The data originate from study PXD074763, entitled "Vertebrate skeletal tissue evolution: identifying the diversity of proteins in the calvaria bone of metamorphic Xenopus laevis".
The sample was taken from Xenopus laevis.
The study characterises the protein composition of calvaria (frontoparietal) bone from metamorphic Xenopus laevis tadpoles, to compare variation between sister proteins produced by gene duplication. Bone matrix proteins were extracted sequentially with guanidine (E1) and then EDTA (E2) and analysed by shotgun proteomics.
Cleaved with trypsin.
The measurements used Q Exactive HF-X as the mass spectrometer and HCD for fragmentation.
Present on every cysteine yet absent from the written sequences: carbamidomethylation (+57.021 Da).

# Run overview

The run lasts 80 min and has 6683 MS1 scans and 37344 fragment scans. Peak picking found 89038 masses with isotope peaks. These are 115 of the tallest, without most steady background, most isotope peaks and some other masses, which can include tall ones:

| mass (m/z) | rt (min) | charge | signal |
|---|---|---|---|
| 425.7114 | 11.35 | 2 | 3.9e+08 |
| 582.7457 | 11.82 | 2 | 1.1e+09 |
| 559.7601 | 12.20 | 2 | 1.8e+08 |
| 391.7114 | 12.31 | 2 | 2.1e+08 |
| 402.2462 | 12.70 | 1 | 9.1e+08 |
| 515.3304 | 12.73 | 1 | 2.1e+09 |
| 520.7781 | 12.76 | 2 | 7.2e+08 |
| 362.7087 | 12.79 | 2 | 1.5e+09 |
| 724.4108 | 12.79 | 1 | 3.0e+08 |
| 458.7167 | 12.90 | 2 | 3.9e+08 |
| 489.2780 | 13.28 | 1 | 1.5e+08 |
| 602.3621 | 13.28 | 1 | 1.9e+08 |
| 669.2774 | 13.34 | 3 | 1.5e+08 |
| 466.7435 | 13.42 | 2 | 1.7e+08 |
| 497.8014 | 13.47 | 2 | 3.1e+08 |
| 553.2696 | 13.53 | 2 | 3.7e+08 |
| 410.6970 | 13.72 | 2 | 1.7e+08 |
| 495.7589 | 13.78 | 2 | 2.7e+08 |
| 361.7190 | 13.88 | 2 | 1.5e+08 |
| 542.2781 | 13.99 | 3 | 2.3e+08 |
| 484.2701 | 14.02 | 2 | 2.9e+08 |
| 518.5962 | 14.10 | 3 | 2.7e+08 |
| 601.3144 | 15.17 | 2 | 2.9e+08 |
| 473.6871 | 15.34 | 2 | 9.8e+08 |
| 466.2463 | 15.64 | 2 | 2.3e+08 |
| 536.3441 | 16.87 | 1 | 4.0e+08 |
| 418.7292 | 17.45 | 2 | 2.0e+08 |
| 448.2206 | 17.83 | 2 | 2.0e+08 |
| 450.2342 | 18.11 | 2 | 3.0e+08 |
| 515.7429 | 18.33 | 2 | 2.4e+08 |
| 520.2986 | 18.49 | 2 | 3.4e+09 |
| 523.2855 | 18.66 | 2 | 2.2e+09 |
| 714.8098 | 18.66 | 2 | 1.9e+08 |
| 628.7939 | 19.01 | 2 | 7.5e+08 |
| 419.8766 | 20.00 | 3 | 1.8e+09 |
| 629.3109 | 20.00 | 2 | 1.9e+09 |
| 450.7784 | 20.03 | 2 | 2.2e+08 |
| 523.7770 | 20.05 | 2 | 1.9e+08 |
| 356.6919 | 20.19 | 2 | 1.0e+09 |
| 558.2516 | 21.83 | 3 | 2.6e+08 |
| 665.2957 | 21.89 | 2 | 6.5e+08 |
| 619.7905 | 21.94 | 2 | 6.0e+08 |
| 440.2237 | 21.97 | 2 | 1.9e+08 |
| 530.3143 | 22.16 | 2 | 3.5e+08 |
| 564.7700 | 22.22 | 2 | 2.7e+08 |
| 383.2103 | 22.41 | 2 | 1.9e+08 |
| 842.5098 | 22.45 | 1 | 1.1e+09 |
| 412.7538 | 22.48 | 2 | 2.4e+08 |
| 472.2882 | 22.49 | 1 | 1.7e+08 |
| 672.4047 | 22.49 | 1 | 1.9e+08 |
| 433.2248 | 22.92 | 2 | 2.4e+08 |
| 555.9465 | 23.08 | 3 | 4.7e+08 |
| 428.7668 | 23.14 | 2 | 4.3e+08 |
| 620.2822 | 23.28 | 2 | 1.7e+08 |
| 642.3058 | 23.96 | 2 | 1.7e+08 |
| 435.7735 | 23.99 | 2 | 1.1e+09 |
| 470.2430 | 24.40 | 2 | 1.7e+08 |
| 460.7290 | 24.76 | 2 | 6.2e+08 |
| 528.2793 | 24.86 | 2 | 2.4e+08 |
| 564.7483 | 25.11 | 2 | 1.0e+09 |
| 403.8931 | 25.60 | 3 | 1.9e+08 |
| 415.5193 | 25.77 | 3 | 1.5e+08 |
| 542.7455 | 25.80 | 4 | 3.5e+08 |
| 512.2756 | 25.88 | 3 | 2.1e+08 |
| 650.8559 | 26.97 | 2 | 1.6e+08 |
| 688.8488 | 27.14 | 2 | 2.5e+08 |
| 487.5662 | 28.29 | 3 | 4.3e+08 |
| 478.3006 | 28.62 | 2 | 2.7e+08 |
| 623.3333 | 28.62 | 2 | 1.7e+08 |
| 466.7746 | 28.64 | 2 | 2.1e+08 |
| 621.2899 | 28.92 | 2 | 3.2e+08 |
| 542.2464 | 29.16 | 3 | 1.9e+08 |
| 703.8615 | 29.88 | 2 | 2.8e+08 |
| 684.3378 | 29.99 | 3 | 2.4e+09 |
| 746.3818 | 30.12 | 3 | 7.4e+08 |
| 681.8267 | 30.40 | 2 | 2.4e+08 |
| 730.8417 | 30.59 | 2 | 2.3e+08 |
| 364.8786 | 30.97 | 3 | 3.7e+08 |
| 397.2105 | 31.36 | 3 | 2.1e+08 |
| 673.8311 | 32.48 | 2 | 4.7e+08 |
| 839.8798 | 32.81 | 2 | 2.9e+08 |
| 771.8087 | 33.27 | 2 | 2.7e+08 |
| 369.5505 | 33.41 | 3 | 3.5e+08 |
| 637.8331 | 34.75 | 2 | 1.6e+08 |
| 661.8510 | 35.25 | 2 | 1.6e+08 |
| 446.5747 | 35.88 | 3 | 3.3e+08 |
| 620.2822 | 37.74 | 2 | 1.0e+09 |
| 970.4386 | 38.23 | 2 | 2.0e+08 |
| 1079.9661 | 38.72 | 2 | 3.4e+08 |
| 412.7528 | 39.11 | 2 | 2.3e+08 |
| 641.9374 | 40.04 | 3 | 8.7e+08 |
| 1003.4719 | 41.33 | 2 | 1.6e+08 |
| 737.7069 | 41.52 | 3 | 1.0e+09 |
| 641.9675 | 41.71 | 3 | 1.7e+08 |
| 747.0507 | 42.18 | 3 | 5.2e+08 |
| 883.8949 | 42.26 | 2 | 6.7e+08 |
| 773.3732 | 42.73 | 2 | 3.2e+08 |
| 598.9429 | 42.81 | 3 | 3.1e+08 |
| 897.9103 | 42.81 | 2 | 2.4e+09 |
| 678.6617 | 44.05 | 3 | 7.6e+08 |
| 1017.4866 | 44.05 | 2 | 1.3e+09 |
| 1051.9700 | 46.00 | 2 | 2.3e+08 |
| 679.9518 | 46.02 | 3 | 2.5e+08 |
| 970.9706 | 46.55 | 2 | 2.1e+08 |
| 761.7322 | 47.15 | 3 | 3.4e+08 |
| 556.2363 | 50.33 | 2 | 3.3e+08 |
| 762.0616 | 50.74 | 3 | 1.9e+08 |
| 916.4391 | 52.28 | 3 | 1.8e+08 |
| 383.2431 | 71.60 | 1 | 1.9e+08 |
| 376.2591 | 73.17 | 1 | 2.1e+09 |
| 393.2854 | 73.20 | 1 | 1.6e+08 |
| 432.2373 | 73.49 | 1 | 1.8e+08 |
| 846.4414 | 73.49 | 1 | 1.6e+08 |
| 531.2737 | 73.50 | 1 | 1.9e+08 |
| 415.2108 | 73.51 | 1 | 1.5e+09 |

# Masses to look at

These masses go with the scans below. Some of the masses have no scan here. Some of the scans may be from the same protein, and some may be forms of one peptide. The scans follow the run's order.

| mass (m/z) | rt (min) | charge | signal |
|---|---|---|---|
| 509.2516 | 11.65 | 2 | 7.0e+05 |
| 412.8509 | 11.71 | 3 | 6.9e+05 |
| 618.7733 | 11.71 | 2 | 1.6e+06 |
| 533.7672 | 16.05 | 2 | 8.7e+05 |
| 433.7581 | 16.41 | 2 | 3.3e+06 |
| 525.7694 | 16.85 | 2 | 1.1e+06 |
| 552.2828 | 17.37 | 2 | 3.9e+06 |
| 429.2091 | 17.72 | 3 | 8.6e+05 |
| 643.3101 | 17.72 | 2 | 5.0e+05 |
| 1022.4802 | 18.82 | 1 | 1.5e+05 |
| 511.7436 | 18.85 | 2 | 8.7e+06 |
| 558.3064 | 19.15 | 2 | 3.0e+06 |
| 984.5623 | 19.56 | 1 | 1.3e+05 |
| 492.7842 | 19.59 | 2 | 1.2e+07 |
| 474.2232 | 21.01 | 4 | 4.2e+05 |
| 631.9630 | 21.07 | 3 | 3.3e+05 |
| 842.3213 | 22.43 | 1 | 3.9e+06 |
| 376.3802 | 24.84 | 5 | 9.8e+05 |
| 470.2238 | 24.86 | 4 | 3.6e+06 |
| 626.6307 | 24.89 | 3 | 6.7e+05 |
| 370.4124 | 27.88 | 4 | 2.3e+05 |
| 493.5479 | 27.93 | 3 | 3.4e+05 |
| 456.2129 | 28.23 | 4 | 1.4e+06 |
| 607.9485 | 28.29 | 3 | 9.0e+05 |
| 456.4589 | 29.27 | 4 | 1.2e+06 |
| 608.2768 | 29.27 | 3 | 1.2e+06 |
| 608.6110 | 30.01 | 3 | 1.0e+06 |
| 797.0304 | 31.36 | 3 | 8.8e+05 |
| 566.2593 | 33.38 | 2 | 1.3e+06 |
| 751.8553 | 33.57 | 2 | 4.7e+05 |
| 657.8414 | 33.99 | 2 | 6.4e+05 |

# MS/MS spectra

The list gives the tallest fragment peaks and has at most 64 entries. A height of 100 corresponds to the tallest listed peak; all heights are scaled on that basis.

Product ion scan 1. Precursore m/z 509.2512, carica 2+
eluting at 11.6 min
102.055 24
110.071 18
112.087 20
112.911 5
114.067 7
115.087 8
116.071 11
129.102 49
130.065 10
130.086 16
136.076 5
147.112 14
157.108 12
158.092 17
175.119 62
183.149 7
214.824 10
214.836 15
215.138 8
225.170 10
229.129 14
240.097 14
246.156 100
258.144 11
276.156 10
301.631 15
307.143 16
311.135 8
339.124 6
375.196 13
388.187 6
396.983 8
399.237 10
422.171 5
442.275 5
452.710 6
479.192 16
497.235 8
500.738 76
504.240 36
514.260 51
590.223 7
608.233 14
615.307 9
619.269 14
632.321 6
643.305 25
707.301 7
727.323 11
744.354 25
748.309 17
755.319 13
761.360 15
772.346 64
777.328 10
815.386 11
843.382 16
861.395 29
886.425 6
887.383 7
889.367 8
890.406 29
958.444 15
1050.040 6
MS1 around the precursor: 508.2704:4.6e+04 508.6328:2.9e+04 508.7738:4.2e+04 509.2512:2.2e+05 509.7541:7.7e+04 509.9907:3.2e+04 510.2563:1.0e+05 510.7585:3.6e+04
Likeliest peptide: RELDEEAR
How sure: 45%
Lower-ranked matches: ERLDEEAR [25%]
Two adjacent residues could be the other way round.
Interpreted peaks under the best match: 102.055 -> Imm-E, 112.087 -> Imm-R-NH3, 157.108 -> y1-H2O, 158.092 -> y1-NH3, 175.119 -> y1, 229.129 -> y2-NH3, 246.156 -> y2, 375.196 -> y3, 399.237 -> b3, 497.235 -> b4-NH3, 500.738 -> parent-NH3++, 504.240 -> y4, 514.260 -> b4, 615.307 -> a5, 619.269 -> y5, 643.305 -> b5, 744.354 -> a6, 755.319 -> b6-NH3, 772.346 -> b6, 815.386 -> a7, 843.382 -> b7, 861.395 -> y7

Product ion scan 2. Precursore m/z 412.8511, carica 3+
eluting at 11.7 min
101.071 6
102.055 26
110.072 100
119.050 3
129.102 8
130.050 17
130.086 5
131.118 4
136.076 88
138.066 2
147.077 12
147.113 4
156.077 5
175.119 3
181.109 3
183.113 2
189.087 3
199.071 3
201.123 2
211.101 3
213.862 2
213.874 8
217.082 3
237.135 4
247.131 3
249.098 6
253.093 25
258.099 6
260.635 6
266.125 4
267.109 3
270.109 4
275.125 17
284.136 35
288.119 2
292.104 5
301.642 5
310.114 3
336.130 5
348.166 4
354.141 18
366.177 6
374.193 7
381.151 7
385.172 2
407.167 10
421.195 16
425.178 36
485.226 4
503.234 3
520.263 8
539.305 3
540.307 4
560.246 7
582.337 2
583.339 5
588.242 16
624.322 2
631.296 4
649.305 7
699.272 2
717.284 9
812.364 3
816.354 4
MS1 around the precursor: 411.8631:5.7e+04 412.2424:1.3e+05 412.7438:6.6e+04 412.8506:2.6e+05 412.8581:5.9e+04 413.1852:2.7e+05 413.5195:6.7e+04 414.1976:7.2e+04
Likeliest peptide: HDTAYEVHHQ
How sure: 99%
From: a variant or close relative of Amyloid-beta A4 protein (XELAEV_18014267mg, A0A974HV50)
Interpreted peaks: 101.071 -> Imm-Q, 102.055 -> Imm-E, 110.072 -> Imm-H, 130.050 -> y1-NH3, 136.076 -> Imm-Y, 147.077 -> y1, 189.087 -> DT-CO internal, 199.071 -> DT-H2O internal, 211.101 -> y3++, 217.082 -> DT internal, 237.135 -> VH internal, 247.131 -> HH-CO internal, 253.093 -> b2, 260.635 -> y4++, 266.125 -> y2-H2O, 267.109 -> y2-NH3, 270.109 -> DTA-H2O internal, 275.125 -> HH internal, 284.136 -> y2, 288.119 -> DTA internal, 336.130 -> b3-H2O, 348.166 -> EVH-H2O internal, 354.141 -> b3, 366.177 -> EVH internal, 374.193 -> VHH internal, 407.167 -> b4-H2O, 421.195 -> y3, 425.178 -> b4, 503.234 -> y4-NH3, 520.263 -> y4, 560.246 -> a5, 588.242 -> b5, 631.296 -> y5-H2O, 649.305 -> y5, 699.272 -> b6-H2O, 717.284 -> b6, 812.364 -> y6, 816.354 -> b7

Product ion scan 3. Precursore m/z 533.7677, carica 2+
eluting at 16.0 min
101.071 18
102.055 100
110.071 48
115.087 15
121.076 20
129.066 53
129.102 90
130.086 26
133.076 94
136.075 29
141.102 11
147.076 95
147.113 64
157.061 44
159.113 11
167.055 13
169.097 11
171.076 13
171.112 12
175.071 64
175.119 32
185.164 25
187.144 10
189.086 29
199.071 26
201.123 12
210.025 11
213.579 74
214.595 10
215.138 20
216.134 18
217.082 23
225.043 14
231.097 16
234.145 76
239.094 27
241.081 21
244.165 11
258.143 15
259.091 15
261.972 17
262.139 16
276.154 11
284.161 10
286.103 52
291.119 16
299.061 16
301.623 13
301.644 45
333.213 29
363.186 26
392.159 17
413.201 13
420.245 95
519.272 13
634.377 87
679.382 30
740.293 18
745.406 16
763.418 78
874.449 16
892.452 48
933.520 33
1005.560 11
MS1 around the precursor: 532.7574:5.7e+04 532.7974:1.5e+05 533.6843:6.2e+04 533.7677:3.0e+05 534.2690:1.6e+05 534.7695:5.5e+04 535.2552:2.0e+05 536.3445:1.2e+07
Likeliest peptide: SSEETISVSK
How sure: 99%
From: a variant or close relative of LOC397995 protein (nefm.S, Q6DCC0)
Interpreted peaks: 102.055 -> Imm-E, 129.102 -> y1-H2O, 130.086 -> y1-NH3, 147.076 -> a2, 147.113 -> y1, 157.061 -> b2-H2O, 175.071 -> b2, 216.134 -> y2-H2O, 234.145 -> y2, 286.103 -> b3-H2O, 333.213 -> y3, 420.245 -> y4, 634.377 -> y6, 745.406 -> y7-H2O, 763.418 -> y7, 874.449 -> y8-H2O, 892.452 -> y8

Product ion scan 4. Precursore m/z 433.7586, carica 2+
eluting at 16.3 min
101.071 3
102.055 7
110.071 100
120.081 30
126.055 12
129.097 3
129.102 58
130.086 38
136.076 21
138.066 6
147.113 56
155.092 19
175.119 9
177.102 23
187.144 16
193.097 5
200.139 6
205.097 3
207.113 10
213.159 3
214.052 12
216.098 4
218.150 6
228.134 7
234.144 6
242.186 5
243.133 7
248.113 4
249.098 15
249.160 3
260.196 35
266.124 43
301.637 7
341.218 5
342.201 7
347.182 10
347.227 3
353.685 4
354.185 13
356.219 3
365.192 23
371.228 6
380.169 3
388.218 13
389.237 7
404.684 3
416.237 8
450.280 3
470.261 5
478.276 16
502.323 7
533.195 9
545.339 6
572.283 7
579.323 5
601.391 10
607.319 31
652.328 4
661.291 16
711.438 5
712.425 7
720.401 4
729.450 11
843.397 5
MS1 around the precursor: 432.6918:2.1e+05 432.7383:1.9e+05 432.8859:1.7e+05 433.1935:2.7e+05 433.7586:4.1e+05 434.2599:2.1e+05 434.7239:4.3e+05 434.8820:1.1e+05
Likeliest peptide: HQVIELK
How sure: 99%
From: Procollagen C-endopeptidase enhancer 2 (pcolce2.L, A0A1L8GB12)
Interpreted peaks: 101.071 -> Imm-Q, 102.055 -> Imm-E, 110.071 -> Imm-H, 129.102 -> y1-H2O, 130.086 -> y1-NH3, 147.113 -> y1, 200.139 -> QV-CO internal, 213.159 -> VI internal, 228.134 -> QV internal, 242.186 -> y2-H2O, 243.133 -> IE internal, 248.113 -> b2-H2O, 249.098 -> b2-NH3, 260.196 -> y2, 266.124 -> b2, 341.218 -> QVI internal, 342.201 -> VIE internal, 347.182 -> b3-H2O, 356.219 -> y6-H2O++, 365.192 -> b3, 371.228 -> y3-H2O, 389.237 -> y3, 450.280 -> a4, 470.261 -> QVIE internal, 478.276 -> b4, 502.323 -> y4, 579.323 -> a5, 601.391 -> y5, 607.319 -> b5, 711.438 -> y6-H2O, 712.425 -> y6-NH3, 720.401 -> b6, 729.450 -> y6

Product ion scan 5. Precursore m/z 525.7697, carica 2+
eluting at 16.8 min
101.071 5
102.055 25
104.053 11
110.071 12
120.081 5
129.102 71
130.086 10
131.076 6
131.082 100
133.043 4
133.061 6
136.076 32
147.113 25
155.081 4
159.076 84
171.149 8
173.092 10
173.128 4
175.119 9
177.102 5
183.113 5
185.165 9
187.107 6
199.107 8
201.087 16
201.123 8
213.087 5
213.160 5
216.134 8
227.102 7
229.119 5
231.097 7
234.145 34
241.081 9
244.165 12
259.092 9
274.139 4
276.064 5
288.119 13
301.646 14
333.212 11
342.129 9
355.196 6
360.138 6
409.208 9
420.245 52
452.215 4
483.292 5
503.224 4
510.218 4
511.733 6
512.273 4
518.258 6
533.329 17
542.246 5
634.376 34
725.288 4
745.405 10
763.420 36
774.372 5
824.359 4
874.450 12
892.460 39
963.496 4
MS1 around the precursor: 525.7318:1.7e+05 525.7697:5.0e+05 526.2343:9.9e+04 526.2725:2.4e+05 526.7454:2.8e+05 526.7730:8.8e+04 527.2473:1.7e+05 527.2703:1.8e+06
Likeliest peptide: SAEETISVSK
How sure: 99%
From: LOC397995 protein (nefm.S, Q6DCC0)
Interpreted peaks: 102.055 -> Imm-E, 129.102 -> y1-H2O, 130.086 -> y1-NH3, 131.082 -> a2, 147.113 -> y1, 159.076 -> b2, 173.092 -> AE-CO internal, 173.128 -> IS-CO internal, 183.113 -> IS-H2O internal, 187.107 -> SV internal, 201.087 -> AE internal, 201.123 -> IS internal, 213.087 -> ET-H2O internal, 216.134 -> y2-H2O, 231.097 -> ET internal, 234.145 -> y2, 241.081 -> EE-H2O internal, 259.092 -> EE internal, 274.139 -> SVS internal, 288.119 -> b3, 333.212 -> y3, 342.129 -> EET-H2O internal, 360.138 -> EET internal, 420.245 -> y4, 533.329 -> y5, 634.376 -> y6, 745.405 -> y7-H2O, 763.420 -> y7, 874.450 -> y8-H2O, 892.460 -> y8, 963.496 -> y9

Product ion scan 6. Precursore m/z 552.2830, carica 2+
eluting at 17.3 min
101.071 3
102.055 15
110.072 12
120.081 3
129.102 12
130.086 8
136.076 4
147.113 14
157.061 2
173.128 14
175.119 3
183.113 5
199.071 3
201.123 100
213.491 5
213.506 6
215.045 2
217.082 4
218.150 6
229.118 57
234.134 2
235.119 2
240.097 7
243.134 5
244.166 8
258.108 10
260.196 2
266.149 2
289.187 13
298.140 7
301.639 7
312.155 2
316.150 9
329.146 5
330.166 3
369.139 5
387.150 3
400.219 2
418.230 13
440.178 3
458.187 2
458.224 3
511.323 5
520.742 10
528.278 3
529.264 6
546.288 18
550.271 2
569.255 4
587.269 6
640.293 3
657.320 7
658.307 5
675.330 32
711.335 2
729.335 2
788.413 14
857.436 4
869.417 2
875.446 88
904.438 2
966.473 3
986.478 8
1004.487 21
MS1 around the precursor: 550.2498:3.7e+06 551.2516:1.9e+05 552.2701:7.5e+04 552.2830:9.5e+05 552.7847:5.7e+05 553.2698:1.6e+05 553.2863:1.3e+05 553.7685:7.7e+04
Likeliest peptide: VESLEQEAAK
How sure: 99%
From: a variant or close relative of Amyloid-beta A4 protein (XELAEV_18014267mg, A0A974HV50)
Interpreted peaks: 101.071 -> Imm-Q, 102.055 -> Imm-E, 129.102 -> y1-H2O, 130.086 -> y1-NH3, 147.113 -> y1, 199.071 -> ES-H2O internal, 201.123 -> a2, 217.082 -> ES internal, 218.150 -> y2, 229.118 -> b2, 240.097 -> EQ-H2O internal, 243.134 -> LE internal, 258.108 -> EQ internal, 289.187 -> y3, 298.140 -> b3-H2O, 312.155 -> ESL-H2O internal, 316.150 -> b3, 329.146 -> QEA internal, 330.166 -> ESL internal, 369.139 -> EQE-H2O internal, 387.150 -> EQE internal, 400.219 -> y4-H2O, 418.230 -> y4, 458.187 -> EQEA internal, 458.224 -> SLEQ internal, 528.278 -> y5-H2O, 529.264 -> y5-NH3, 546.288 -> y5, 657.320 -> y6-H2O, 658.307 -> y6-NH3, 675.330 -> y6, 788.413 -> y7, 857.436 -> y8-H2O, 875.446 -> y8, 986.478 -> y9-H2O, 1004.487 -> y9

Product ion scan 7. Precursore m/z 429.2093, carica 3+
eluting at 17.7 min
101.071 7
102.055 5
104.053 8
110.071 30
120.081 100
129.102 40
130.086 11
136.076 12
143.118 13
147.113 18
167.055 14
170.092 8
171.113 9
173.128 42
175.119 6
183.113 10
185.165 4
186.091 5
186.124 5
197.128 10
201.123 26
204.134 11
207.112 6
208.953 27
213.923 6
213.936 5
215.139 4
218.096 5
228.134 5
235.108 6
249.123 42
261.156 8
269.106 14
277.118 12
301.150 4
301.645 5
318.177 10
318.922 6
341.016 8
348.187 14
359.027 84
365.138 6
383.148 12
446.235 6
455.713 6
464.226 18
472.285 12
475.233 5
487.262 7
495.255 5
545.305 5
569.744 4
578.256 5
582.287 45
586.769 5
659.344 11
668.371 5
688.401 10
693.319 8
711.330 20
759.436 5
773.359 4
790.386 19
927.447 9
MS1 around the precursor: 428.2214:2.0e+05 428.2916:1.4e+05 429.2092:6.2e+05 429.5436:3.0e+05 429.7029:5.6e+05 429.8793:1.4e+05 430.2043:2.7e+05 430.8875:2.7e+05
Likeliest peptide: LNMHMNVQNGK
How sure: 99%
From: Amyloid-beta A4 protein (XELAEV_18014267mg, A0A974HV50)
Interpreted peaks: 101.071 -> Imm-Q, 104.053 -> Imm-M, 110.071 -> Imm-H, 129.102 -> y1-H2O, 130.086 -> y1-NH3, 147.113 -> y1, 186.124 -> y2-H2O, 204.134 -> y2, 228.134 -> b2, 301.150 -> y3-NH3, 318.177 -> y3, 383.148 -> NMH internal, 446.235 -> y4, 455.713 -> y8-NH3++, 464.226 -> y8++, 545.305 -> y5, 578.256 -> y10-NH3++, 586.769 -> y10++, 659.344 -> y6, 773.359 -> y7-NH3, 790.386 -> y7, 927.447 -> y8

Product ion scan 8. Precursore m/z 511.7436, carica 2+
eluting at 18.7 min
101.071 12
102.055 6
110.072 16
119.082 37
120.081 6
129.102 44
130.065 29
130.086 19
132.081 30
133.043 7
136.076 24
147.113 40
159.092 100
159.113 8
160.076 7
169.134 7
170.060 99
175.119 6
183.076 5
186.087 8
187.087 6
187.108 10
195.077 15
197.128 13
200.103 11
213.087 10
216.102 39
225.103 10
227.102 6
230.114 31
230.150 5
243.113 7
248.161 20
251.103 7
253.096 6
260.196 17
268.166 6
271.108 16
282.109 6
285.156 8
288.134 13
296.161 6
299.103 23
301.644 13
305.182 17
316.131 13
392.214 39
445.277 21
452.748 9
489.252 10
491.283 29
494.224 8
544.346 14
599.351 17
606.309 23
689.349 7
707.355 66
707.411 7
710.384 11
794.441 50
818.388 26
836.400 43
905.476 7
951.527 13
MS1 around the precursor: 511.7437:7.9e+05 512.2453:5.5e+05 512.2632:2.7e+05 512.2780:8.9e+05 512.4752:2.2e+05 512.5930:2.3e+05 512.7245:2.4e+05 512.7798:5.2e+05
Likeliest peptide: WETDVSGTK
How sure: 99%
From: Amyloid-beta A4 protein (XELAEV_18014267mg, A0A974HV50)
Interpreted peaks: 102.055 -> Imm-E, 129.102 -> y1-H2O, 130.086 -> y1-NH3, 147.113 -> y1, 159.092 -> Imm-W, 230.150 -> y2-H2O, 248.161 -> y2, 288.134 -> a2, 305.182 -> y3, 316.131 -> b2, 392.214 -> y4, 491.283 -> y5, 606.309 -> y6, 689.349 -> y7-H2O, 707.355 -> y7, 818.388 -> y8-H2O, 836.400 -> y8

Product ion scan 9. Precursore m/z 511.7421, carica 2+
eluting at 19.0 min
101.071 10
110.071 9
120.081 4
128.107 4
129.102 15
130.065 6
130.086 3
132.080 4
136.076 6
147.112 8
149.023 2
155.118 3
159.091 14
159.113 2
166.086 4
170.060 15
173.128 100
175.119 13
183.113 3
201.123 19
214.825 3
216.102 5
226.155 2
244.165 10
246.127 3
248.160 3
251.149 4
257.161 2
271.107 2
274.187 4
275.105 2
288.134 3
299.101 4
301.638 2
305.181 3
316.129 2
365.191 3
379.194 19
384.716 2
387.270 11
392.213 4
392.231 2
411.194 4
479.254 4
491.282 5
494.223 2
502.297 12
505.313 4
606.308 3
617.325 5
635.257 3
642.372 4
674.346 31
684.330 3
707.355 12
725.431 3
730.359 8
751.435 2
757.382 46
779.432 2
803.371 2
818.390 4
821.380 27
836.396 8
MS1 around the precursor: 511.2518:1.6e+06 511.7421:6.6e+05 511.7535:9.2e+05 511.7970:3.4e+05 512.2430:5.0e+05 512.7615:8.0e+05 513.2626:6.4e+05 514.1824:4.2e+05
The same precursor as scan 8 and at about the same time. Shared peaks include scan 8's y1, y2, y3, y4, y5, y6, y7 and y8.
Likeliest peptide: WETDVSGTK
How sure: 90%
From: Amyloid-beta A4 protein (XELAEV_18014267mg, A0A974HV50)
Interpreted peaks: 129.102 -> y1-H2O, 130.086 -> y1-NH3, 147.112 -> y1, 159.091 -> Imm-W, 248.160 -> y2, 288.134 -> a2, 305.181 -> y3, 316.129 -> b2, 392.213 -> y4, 491.282 -> y5, 606.308 -> y6, 707.355 -> y7, 818.390 -> y8-H2O, 836.396 -> y8

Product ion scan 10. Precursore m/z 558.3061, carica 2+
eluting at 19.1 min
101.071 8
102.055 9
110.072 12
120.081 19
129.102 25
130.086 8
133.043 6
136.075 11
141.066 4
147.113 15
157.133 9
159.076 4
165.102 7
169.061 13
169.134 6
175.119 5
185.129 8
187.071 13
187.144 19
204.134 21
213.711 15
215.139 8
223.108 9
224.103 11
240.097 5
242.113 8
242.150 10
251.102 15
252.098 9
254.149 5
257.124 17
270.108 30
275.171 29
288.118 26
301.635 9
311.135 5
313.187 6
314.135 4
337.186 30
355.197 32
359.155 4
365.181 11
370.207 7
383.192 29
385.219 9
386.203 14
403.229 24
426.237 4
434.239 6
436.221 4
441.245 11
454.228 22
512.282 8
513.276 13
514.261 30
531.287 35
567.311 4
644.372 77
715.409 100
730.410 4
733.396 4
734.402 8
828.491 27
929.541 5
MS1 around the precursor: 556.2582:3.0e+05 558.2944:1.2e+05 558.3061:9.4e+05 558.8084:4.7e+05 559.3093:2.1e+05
Likeliest peptide: EGTLAIQQAGK
How sure: 99%
From: Procollagen C-endopeptidase enhancer 2 (pcolce2.L, A0A1L8GB12)
Interpreted peaks: 101.071 -> Imm-Q, 102.055 -> a1, 129.102 -> y1-H2O, 130.086 -> y1-NH3, 147.113 -> y1, 157.133 -> LA-CO internal, 159.076 -> a2, 169.061 -> b2-H2O, 185.129 -> LA internal, 187.071 -> b2, 187.144 -> TL-CO internal, 204.134 -> y2, 215.139 -> TL internal, 242.150 -> IQ internal, 257.124 -> QQ internal, 270.108 -> b3-H2O, 275.171 -> y3, 288.118 -> b3, 313.187 -> AIQ internal, 370.207 -> IQQ internal, 383.192 -> b4-H2O, 385.219 -> y4-H2O, 386.203 -> y4-NH3, 403.229 -> y4, 441.245 -> AIQQ internal, 454.228 -> b5-H2O, 514.261 -> y5-NH3, 531.287 -> y5, 567.311 -> b6-H2O, 644.372 -> y6, 715.409 -> y7, 828.491 -> y8, 929.541 -> y9

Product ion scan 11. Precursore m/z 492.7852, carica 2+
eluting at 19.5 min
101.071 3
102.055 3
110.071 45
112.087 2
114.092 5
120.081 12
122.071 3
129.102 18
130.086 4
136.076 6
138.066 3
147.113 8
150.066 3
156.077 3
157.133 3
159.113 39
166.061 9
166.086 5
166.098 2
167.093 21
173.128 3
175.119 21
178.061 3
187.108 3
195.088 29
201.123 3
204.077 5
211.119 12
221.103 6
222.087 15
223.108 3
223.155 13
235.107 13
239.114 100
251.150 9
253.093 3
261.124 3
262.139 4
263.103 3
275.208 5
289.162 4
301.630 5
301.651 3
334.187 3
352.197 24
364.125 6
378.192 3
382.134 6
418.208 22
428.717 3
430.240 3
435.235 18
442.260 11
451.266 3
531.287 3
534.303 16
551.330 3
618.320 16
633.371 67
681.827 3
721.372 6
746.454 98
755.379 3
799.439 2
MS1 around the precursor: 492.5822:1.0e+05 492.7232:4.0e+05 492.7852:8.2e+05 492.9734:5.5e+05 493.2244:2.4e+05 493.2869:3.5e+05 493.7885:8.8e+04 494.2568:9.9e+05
Likeliest peptide: THIVVPYR
How sure: 99%
From: Amyloid-beta A4 protein (XELAEV_18014267mg, A0A974HV50)
Interpreted peaks: 110.071 -> Imm-H, 112.087 -> Imm-R-NH3, 136.076 -> Imm-Y, 175.119 -> y1, 211.119 -> a2, 221.103 -> b2-H2O, 223.155 -> HI-CO internal, 239.114 -> b2, 251.150 -> HI internal, 261.124 -> PY internal, 334.187 -> b3-H2O, 352.197 -> b3, 418.208 -> y3-NH3, 435.235 -> y3, 442.260 -> y7++, 451.266 -> b4, 534.303 -> y4, 633.371 -> y5, 746.454 -> y6

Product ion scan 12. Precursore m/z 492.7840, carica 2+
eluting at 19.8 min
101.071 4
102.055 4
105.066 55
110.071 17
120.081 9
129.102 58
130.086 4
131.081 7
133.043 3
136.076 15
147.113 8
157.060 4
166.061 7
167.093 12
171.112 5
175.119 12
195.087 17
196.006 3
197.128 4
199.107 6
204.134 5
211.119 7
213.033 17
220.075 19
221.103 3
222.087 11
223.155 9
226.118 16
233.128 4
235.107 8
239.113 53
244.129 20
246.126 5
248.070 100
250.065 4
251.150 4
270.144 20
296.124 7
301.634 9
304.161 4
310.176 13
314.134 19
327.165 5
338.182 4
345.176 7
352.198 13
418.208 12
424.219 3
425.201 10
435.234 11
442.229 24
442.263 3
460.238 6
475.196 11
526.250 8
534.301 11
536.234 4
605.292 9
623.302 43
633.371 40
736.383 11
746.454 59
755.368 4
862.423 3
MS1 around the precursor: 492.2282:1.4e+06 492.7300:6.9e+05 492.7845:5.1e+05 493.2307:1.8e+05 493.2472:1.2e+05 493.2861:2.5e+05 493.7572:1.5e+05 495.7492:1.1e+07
The same precursor as scan 11 and at about the same time. The peaks in common include that scan's b2, b3, y1, y3, y4, y5, y6 and y7++.
Likeliest peptide: THIVVPYR
How sure: 99%
From: Amyloid-beta A4 protein (XELAEV_18014267mg, A0A974HV50)
Interpreted peaks: 110.071 -> Imm-H, 136.076 -> Imm-Y, 175.119 -> y1, 211.119 -> a2, 221.103 -> b2-H2O, 239.113 -> b2, 338.182 -> y2, 352.198 -> b3, 418.208 -> y3-NH3, 435.234 -> y3, 442.263 -> y7++, 534.301 -> y4, 633.371 -> y5, 746.454 -> y6

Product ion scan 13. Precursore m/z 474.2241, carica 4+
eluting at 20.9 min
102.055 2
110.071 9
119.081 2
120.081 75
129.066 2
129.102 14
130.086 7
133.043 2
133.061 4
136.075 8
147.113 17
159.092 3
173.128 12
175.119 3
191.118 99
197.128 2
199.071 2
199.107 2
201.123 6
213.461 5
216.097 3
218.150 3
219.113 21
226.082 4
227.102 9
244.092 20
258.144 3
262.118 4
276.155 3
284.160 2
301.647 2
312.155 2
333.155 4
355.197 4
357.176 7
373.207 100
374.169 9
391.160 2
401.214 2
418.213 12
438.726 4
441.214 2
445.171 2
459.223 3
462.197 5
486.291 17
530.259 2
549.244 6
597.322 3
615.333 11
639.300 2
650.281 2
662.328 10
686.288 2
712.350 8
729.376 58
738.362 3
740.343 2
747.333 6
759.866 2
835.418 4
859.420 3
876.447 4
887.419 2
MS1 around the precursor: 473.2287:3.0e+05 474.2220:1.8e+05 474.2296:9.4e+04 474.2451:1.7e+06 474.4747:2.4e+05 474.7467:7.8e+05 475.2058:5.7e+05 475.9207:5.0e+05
Likeliest peptide: M(+15.99)DICETHLHWHTVAK
How sure: 90%
From: Amyloid-beta A4 protein (XELAEV_18014267mg, A0A974HV50)
Interpreted peaks: 102.055 -> Imm-E, 110.071 -> Imm-H, 129.102 -> y1-H2O, 130.086 -> y1-NH3, 133.043 -> Imm-C(cam), 147.113 -> y1, 159.092 -> Imm-W, 199.071 -> b2-CH4SO, 201.123 -> y2-NH3, 218.150 -> y2, 312.155 -> b3-CH4SO, 615.333 -> y10++, 759.866 -> y12++
Looks chimeric with: AFNEIPEK, charge 2, m/z 474.25; its peaks: 219.113 -> b2, 276.155 -> y2, 333.155 -> b3, 373.207 -> y3, 462.197 -> b4, 486.291 -> y4, 729.376 -> y6, 876.447 -> y7

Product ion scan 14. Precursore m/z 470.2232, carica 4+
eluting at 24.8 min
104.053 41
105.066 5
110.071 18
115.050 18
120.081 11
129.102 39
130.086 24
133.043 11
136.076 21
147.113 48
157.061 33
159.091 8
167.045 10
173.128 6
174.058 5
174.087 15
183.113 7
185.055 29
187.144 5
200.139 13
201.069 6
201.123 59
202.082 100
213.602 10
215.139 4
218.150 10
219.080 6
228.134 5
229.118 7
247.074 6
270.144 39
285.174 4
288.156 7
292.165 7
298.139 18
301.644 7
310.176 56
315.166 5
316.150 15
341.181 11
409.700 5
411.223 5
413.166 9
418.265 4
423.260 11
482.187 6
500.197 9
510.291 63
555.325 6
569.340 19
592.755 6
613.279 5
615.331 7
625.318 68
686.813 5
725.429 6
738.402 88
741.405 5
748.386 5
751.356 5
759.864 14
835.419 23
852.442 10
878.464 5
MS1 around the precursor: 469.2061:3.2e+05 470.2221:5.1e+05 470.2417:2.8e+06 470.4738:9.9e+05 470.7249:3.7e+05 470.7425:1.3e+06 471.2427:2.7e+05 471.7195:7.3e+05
Relative to scan 13, this peptide measures about 16.00 Da lighter. Shared peaks include that scan's y1, y2, y10++ and y12++.
Likeliest peptide: MDICETHLHWHTVAK
How sure: 99%
From: Amyloid-beta A4 protein (XELAEV_18014267mg, A0A974HV50)
Interpreted peaks: 104.053 -> Imm-M, 110.071 -> Imm-H, 129.102 -> y1-H2O, 130.086 -> y1-NH3, 133.043 -> Imm-C(cam), 147.113 -> y1, 159.091 -> Imm-W, 200.139 -> y2-H2O, 201.123 -> y2-NH3, 218.150 -> y2, 219.080 -> a2, 247.074 -> b2, 418.265 -> y4, 555.325 -> y5, 615.331 -> y10++, 741.405 -> y6, 751.356 -> y12-NH3++, 759.864 -> y12++, 878.464 -> y7
Looks chimeric with: SNLDSLYK, charge 2, m/z 470.24; its peaks: 202.082 -> b2, 310.176 -> y2, 315.166 -> b3, 423.260 -> y3, 510.291 -> y4, 625.318 -> y5, 738.402 -> y6, 852.442 -> y7

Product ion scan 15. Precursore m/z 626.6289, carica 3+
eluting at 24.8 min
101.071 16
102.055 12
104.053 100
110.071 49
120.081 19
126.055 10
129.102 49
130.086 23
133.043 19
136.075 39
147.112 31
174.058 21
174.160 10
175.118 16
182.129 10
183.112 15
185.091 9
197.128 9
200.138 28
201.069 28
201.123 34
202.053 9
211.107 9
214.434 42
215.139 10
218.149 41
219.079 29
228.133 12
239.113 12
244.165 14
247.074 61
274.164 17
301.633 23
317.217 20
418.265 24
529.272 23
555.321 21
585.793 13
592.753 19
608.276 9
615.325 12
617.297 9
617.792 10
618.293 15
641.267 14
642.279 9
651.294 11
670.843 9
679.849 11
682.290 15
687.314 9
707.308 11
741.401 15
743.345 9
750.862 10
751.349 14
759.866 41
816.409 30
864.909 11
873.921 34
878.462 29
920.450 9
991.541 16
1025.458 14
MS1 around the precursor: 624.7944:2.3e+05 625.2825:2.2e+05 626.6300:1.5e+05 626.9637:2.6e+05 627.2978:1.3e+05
Same neutral mass as scan 14, at another charge and at about the same time. The peaks in common include that scan's y1, y2, y4, y5, y6, y7, y10++ and y12++.
Likeliest peptide: MDICETHLHWHTVAK
How sure: 99%
From: Amyloid-beta A4 protein (XELAEV_18014267mg, A0A974HV50)
Interpreted peaks: 102.055 -> Imm-E, 104.053 -> Imm-M, 110.071 -> Imm-H, 129.102 -> y1-H2O, 130.086 -> y1-NH3, 133.043 -> Imm-C(cam), 147.112 -> y1, 200.138 -> y2-H2O, 201.123 -> y2-NH3, 218.149 -> y2, 219.079 -> a2, 239.113 -> TH internal, 247.074 -> b2, 317.217 -> y3, 418.265 -> y4, 555.321 -> y5, 615.325 -> y10++, 670.843 -> y11-H2O++, 679.849 -> y11++, 741.401 -> y6, 750.862 -> y12-H2O++, 751.349 -> y12-NH3++, 759.866 -> y12++, 816.409 -> y13++, 864.909 -> y14-H2O++, 873.921 -> y14++, 878.462 -> y7, 991.541 -> y8

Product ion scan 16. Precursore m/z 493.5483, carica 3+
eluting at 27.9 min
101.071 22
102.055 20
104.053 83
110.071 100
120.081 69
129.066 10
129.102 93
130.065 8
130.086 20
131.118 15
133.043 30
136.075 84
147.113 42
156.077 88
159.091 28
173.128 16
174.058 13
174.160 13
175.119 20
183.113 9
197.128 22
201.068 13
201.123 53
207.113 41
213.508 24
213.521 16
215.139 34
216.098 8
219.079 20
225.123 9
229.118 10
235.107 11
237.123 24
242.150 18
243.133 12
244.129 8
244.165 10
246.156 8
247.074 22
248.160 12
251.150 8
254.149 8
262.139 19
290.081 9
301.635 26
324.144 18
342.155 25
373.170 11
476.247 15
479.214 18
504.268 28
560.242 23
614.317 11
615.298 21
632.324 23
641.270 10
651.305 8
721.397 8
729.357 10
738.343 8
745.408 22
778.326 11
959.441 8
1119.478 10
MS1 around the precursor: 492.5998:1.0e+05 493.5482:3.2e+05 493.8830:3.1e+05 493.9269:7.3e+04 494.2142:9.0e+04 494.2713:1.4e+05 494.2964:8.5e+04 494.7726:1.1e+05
Relative to scan 14, this peptide measures about 399.24 Da lighter. The peaks in common include scan 14's b2. Moved by the same mass, divided by the ion's charge: scan 14's y6 to 342.155 (y2 here), y7 to 479.214 (y3 here), y12++ to 560.242 (y8++ here).
Likeliest peptide: MDICETHLHWH
How sure: 99%
From: Amyloid-beta A4 protein (XELAEV_18014267mg, A0A974HV50)
Interpreted peaks: 102.055 -> Imm-E, 104.053 -> Imm-M, 110.071 -> Imm-H, 133.043 -> Imm-C(cam), 156.077 -> y1, 159.091 -> Imm-W, 219.079 -> a2, 247.074 -> b2, 324.144 -> y2-H2O, 342.155 -> y2, 479.214 -> y3, 560.242 -> y8++, 729.357 -> y5, 959.441 -> y7, 1119.478 -> y8

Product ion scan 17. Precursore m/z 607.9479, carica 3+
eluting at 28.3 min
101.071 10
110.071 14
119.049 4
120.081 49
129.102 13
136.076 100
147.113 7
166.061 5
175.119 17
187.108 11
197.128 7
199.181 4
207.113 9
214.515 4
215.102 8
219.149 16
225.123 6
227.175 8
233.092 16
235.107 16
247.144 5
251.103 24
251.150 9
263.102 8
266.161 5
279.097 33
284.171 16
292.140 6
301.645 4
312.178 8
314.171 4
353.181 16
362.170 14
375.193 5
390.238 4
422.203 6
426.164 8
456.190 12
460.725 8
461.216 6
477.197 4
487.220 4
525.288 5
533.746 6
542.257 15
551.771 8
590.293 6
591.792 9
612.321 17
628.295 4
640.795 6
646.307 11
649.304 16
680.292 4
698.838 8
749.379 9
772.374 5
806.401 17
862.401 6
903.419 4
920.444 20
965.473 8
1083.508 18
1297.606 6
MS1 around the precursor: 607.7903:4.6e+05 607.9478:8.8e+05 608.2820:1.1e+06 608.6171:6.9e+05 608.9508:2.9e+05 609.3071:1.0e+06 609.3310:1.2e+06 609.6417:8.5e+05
Likeliest peptide: YDFVDVYNGHSNVHR
How sure: 99%
From: Procollagen C-endopeptidase enhancer 2 (pcolce2.L, A0A1L8GB12)
Interpreted peaks: 110.071 -> Imm-H, 120.081 -> Imm-F, 136.076 -> Imm-Y, 175.119 -> y1, 187.108 -> VD-CO internal, 215.102 -> VD internal, 219.149 -> FV-CO internal, 235.107 -> DF-CO internal, 247.144 -> FV internal, 251.103 -> a2, 263.102 -> DF internal, 279.097 -> b2, 312.178 -> y2, 314.171 -> VDV internal, 362.170 -> DFV internal, 375.193 -> y6++, 426.164 -> b3, 460.725 -> y8++, 477.197 -> DFVD internal, 525.288 -> y4, 533.746 -> y9-NH3++, 542.257 -> y9++, 591.792 -> y10++, 612.321 -> y5, 640.795 -> y11-NH3++, 649.304 -> y11++, 698.838 -> y12++, 749.379 -> y6, 772.374 -> y13++, 806.401 -> y7, 903.419 -> y8-NH3, 920.444 -> y8, 1083.508 -> y9, 1297.606 -> y11

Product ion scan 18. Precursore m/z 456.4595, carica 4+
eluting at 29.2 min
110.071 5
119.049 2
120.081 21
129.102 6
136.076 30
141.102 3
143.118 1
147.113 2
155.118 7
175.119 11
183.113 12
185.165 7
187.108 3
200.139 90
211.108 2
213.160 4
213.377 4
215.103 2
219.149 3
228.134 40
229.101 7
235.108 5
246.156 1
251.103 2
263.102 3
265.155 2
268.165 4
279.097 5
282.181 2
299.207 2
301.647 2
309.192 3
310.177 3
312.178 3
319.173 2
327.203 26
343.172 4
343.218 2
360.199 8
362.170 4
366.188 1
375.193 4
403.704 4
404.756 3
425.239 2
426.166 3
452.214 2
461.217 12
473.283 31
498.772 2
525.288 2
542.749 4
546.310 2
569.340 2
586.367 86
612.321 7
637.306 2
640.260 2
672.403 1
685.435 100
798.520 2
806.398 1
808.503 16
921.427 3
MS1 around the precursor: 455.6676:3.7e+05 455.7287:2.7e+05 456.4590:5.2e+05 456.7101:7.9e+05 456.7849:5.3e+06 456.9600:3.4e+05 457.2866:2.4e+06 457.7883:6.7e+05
Against scan 17, this peptide measures about 0.99 Da heavier. Shared peaks include that scan's b2, b3, y1, y2, y4, y5, y6++ and y7. Moved by the same mass, divided by the ion's charge: scan 17's y8 to 921.427, y8++ to 461.217, y9++ to 542.749.
Likeliest peptide: YDFVDVYN(+0.98)GHSNVHR
How sure: 99%
From: Procollagen C-endopeptidase enhancer 2 (pcolce2.L, A0A1L8GB12)
Interpreted peaks: 110.071 -> Imm-H, 120.081 -> Imm-F, 136.076 -> Imm-Y, 175.119 -> y1, 251.103 -> a2, 279.097 -> b2, 312.178 -> y2, 362.170 -> y9+++, 366.188 -> y6-H2O++, 375.193 -> y6++, 403.704 -> y7++, 426.166 -> b3, 452.214 -> y8-H2O++, 461.217 -> y8++, 525.288 -> y4, 542.749 -> y9++, 612.321 -> y5, 640.260 -> b5, 806.398 -> y7, 921.427 -> y8

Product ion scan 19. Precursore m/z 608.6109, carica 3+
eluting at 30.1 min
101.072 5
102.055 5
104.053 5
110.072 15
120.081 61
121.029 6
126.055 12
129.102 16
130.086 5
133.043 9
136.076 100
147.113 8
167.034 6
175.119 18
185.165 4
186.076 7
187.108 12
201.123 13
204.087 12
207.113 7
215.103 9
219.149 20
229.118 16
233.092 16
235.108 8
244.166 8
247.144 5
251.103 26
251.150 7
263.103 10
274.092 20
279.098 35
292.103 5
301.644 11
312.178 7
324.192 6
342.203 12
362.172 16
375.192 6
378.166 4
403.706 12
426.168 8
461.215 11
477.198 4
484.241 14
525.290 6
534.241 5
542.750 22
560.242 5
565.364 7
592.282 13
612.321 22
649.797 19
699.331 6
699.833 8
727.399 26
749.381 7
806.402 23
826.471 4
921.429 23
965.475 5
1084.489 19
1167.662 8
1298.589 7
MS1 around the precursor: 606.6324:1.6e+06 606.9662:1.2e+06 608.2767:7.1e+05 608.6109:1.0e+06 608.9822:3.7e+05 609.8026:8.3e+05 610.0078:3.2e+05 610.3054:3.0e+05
Likeliest peptide: YDFVDVYN(+0.98)GHSNVHR as its M+1 isotope
How sure: 90%
From: Procollagen C-endopeptidase enhancer 2 (pcolce2.L, A0A1L8GB12)
Interpreted peaks: 110.072 -> Imm-H, 120.081 -> Imm-F, 136.076 -> Imm-Y, 175.119 -> y1, 187.108 -> VD-CO internal, 215.103 -> VD internal, 219.149 -> FV-CO internal, 235.108 -> DF-CO internal, 247.144 -> FV internal, 251.103 -> a2, 263.103 -> DF internal, 279.098 -> b2, 312.178 -> y2, 362.172 -> DFV internal, 375.192 -> y6++, 378.166 -> DVY internal, 403.706 -> y7++, 426.168 -> b3, 461.215 -> y8++, 477.198 -> DFVD internal, 525.290 -> y4, 534.241 -> y9-NH3++, 542.750 -> y9++, 592.282 -> y10++, 612.321 -> y5, 649.797 -> y11++, 699.331 -> y12++, 699.833 -> y12++ iso1, 749.381 -> y6, 806.402 -> y7, 921.429 -> y8, 1084.489 -> y9, 1298.589 -> y11

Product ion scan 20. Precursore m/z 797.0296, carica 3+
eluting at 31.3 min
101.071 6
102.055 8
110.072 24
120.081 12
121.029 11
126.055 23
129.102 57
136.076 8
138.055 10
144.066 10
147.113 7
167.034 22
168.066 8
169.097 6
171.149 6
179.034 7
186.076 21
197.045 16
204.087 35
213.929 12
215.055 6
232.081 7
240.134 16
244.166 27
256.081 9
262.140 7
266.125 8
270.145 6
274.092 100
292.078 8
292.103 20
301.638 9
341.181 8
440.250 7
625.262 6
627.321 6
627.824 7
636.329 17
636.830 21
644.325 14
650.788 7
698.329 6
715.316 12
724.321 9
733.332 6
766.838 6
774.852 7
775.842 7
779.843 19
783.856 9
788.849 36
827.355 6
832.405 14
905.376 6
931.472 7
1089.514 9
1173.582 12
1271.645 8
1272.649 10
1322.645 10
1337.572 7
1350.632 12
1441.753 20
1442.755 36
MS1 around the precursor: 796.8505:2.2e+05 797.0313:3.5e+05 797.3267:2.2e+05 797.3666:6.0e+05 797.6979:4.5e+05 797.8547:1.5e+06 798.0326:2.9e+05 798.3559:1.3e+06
Likeliest peptide: AVPATAVSTPDAVDK plus O-linked sugar of composition HexNAc1Hex1NeuAc2 (+947.323 Da), site not determined
How sure: 90%
From: a variant or close relative of Amyloid-beta A4 protein (XELAEV_18014267mg, A0A974HV50)
Interpreted peaks: 129.102 -> y1-H2O, 138.055 -> oxonium HexNAc fragment, 144.066 -> oxonium HexNAc fragment, 147.113 -> y1, 168.066 -> oxonium HexNAc-2H2O, 186.076 -> oxonium HexNAc-H2O, 204.087 -> oxonium HexNAc, 262.140 -> y2, 270.145 -> PAT internal, 274.092 -> oxonium NeuAc-H2O, 292.103 -> oxonium NeuAc, 341.181 -> PATA internal, 440.250 -> b5, 627.321 -> y13-H2O++, 627.824 -> y13-H2O++ iso1, 636.329 -> y13++, 636.830 -> y13++ iso1, 644.325 -> y6, 832.405 -> y8, 931.472 -> y9, 1271.645 -> y13, 1272.649 -> y13 iso1, 1441.753 -> Y0

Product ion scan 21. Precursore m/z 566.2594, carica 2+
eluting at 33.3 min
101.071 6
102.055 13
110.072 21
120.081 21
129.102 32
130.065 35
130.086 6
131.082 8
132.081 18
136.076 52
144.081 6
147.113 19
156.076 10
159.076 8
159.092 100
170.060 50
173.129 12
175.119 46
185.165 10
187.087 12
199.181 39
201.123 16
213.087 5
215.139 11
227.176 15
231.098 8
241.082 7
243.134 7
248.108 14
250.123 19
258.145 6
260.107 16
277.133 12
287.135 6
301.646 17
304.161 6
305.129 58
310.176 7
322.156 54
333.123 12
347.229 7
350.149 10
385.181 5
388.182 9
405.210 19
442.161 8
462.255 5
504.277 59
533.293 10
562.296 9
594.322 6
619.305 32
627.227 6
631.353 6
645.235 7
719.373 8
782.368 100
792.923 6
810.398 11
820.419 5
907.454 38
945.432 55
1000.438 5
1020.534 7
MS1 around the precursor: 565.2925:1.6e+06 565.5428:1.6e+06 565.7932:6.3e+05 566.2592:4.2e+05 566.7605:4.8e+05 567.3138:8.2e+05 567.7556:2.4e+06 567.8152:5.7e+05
Likeliest peptide: WYYDVTER
How sure: 99%
From: Amyloid-beta A4 protein (XELAEV_18014267mg, A0A974HV50)
Interpreted peaks: 102.055 -> Imm-E, 136.076 -> Imm-Y, 159.092 -> Imm-W, 173.129 -> VT-CO internal, 175.119 -> y1, 201.123 -> VT internal, 213.087 -> TE-H2O internal, 231.098 -> TE internal, 287.135 -> y2-NH3, 301.646 -> y5-NH3++, 304.161 -> y2, 322.156 -> a2, 350.149 -> b2, 388.182 -> y3-NH3, 405.210 -> y3, 442.161 -> YYD internal, 504.277 -> y4, 619.305 -> y5, 782.368 -> y6, 945.432 -> y7

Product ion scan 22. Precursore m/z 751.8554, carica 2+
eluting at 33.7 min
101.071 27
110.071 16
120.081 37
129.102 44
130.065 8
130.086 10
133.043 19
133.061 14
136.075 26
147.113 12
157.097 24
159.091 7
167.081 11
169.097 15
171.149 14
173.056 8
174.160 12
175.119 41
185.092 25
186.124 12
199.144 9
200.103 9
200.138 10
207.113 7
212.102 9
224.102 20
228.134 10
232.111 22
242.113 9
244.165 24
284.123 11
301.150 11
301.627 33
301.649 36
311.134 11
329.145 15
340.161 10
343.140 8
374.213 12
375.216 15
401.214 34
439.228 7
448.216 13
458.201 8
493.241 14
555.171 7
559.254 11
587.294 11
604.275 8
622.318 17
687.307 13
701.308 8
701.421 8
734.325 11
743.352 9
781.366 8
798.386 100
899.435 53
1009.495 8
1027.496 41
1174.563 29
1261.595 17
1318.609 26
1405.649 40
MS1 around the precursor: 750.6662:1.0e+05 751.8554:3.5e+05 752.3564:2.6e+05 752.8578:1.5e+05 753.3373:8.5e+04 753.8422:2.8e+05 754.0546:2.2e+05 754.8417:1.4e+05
Likeliest peptide: PSGSFQTPNWPER
How sure: 99%
From: Procollagen C-endopeptidase enhancer 2 (pcolce2.L, A0A1L8GB12)
Interpreted peaks: 101.071 -> Imm-Q, 120.081 -> Imm-F, 157.097 -> a2, 159.091 -> Imm-W, 167.081 -> b2-H2O, 175.119 -> y1, 185.092 -> b2, 212.102 -> PN internal, 224.102 -> b3-H2O, 242.113 -> b3, 301.150 -> a4, 311.134 -> b4-H2O, 329.145 -> b4, 401.214 -> y3, 458.201 -> b5-H2O, 587.294 -> y4, 604.275 -> b6, 687.307 -> b7-H2O, 781.366 -> y6-NH3, 798.386 -> y6, 899.435 -> y7, 1027.496 -> y8, 1174.563 -> y9, 1261.595 -> y10, 1318.609 -> y11, 1405.649 -> y12

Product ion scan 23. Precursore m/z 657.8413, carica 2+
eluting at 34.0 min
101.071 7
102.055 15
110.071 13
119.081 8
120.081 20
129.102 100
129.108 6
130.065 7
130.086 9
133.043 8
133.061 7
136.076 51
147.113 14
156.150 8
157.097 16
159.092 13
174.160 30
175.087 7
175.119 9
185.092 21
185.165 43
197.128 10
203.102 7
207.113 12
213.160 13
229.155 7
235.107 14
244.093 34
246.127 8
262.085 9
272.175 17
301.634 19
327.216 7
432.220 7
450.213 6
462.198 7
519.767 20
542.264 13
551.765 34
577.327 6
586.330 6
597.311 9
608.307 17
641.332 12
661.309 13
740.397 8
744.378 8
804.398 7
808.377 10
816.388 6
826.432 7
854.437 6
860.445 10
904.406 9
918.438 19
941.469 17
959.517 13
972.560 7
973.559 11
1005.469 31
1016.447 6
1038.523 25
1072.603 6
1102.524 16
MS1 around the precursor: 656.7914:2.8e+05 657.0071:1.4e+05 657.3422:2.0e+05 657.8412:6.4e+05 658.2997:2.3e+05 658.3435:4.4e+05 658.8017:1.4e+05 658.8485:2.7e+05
Likeliest peptide: VLPSNYVM(+15.99)TFK
How sure: 99%
From: Procollagen C-endopeptidase enhancer 2 (pcolce2.L, A0A1L8GB12)
Interpreted peaks: 120.081 -> Imm-F, 129.102 -> y1-H2O, 130.086 -> y1-NH3, 136.076 -> Imm-Y, 147.113 -> y1, 185.165 -> a2, 213.160 -> b2, 462.198 -> PSNY internal, 519.767 -> y9-CH4SO++, 542.264 -> y4, 551.765 -> y9++, 608.307 -> y10++, 641.332 -> y5, 740.397 -> y6-CH4SO, 804.398 -> y6, 854.437 -> y7-CH4SO, 918.438 -> y7, 941.469 -> y8-CH4SO, 1005.469 -> y8, 1038.523 -> y9-CH4SO, 1102.524 -> y9
Looks chimeric with: DQIVDLTVGNNK, charge 2, m/z 658.35; its peaks: 244.093 -> b2, 432.220 -> y4, 860.445 -> y8, 959.517 -> y9, 1072.603 -> y10

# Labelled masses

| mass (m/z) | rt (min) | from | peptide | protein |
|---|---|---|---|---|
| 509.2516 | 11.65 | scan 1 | RELDEEAR (only a guess) | - |
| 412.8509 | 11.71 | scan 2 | HDTAYEVHHQ | a variant or close relative of Amyloid-beta A4 protein (A0A974HV50) |
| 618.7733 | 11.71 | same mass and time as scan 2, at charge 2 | HDTAYEVHHQ | a variant or close relative of Amyloid-beta A4 protein (A0A974HV50) |
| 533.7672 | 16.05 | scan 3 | SSEETISVSK | a variant or close relative of nefm.S |
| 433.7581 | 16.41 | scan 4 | HQVIELK | pcolce2.L |
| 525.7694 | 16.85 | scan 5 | SAEETISVSK | nefm.S |
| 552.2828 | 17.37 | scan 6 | VESLEQEAAK | a variant or close relative of Amyloid-beta A4 protein (A0A974HV50) |
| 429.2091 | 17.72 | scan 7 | LNMHMNVQNGK | Amyloid-beta A4 protein (A0A974HV50) |
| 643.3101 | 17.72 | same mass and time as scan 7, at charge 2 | LNMHMNVQNGK | Amyloid-beta A4 protein (A0A974HV50) |
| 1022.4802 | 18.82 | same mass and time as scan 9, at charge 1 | WETDVSGTK | Amyloid-beta A4 protein (A0A974HV50) |
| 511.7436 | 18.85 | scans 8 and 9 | WETDVSGTK | Amyloid-beta A4 protein (A0A974HV50) |
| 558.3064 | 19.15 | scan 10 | EGTLAIQQAGK | pcolce2.L |
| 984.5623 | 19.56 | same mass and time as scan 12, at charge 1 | THIVVPYR | Amyloid-beta A4 protein (A0A974HV50) |
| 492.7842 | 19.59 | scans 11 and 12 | THIVVPYR | Amyloid-beta A4 protein (A0A974HV50) |
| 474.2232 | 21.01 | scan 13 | M(+15.99)DICETHLHWHTVAK | Amyloid-beta A4 protein (A0A974HV50) |
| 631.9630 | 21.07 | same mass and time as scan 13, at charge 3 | M(+15.99)DICETHLHWHTVAK | Amyloid-beta A4 protein (A0A974HV50) |
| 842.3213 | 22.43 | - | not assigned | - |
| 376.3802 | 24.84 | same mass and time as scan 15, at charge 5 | MDICETHLHWHTVAK | Amyloid-beta A4 protein (A0A974HV50) |
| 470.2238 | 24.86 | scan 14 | MDICETHLHWHTVAK | Amyloid-beta A4 protein (A0A974HV50) |
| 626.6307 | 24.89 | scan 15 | MDICETHLHWHTVAK | Amyloid-beta A4 protein (A0A974HV50) |
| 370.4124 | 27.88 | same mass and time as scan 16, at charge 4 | MDICETHLHWH | Amyloid-beta A4 protein (A0A974HV50) |
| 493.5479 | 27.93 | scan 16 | MDICETHLHWH | Amyloid-beta A4 protein (A0A974HV50) |
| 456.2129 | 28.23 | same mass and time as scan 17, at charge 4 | YDFVDVYNGHSNVHR | pcolce2.L |
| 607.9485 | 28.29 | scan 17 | YDFVDVYNGHSNVHR | pcolce2.L |
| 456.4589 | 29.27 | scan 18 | YDFVDVYN(+0.98)GHSNVHR | pcolce2.L |
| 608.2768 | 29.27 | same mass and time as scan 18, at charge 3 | YDFVDVYN(+0.98)GHSNVHR | pcolce2.L |
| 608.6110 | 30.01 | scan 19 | YDFVDVYN(+0.98)GHSNVHR as its M+1 isotope | pcolce2.L |
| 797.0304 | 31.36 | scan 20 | AVPATAVSTPDAVDK plus O-linked sugar of composition HexNAc1Hex1NeuAc2 (+947.323 Da), site not determined | a variant or close relative of Amyloid-beta A4 protein (A0A974HV50) |
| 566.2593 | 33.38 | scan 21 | WYYDVTER | Amyloid-beta A4 protein (A0A974HV50) |
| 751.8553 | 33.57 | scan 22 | PSGSFQTPNWPER | pcolce2.L |
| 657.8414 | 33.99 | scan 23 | VLPSNYVM(+15.99)TFK | pcolce2.L |

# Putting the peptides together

- Scans 2, 6, 7, 8, 9, 11, 12, 13, 14, 15, 16, 20 and 21: 9 peptides of Amyloid-beta A4 protein (XELAEV_18014267mg, A0A974HV50) or of its close relatives.
- Scans 3 and 5: 2 peptides of LOC397995 protein (nefm.S, Q6DCC0) or of its close relatives.
- Scans 4, 10, 17, 18, 19, 22 and 23: 5 peptides of Procollagen C-endopeptidase enhancer 2 (pcolce2.L, A0A1L8GB12). These scans cover residues 88-102, 161-173, 190-196, 344-354 and 390-400 of its 415 residues.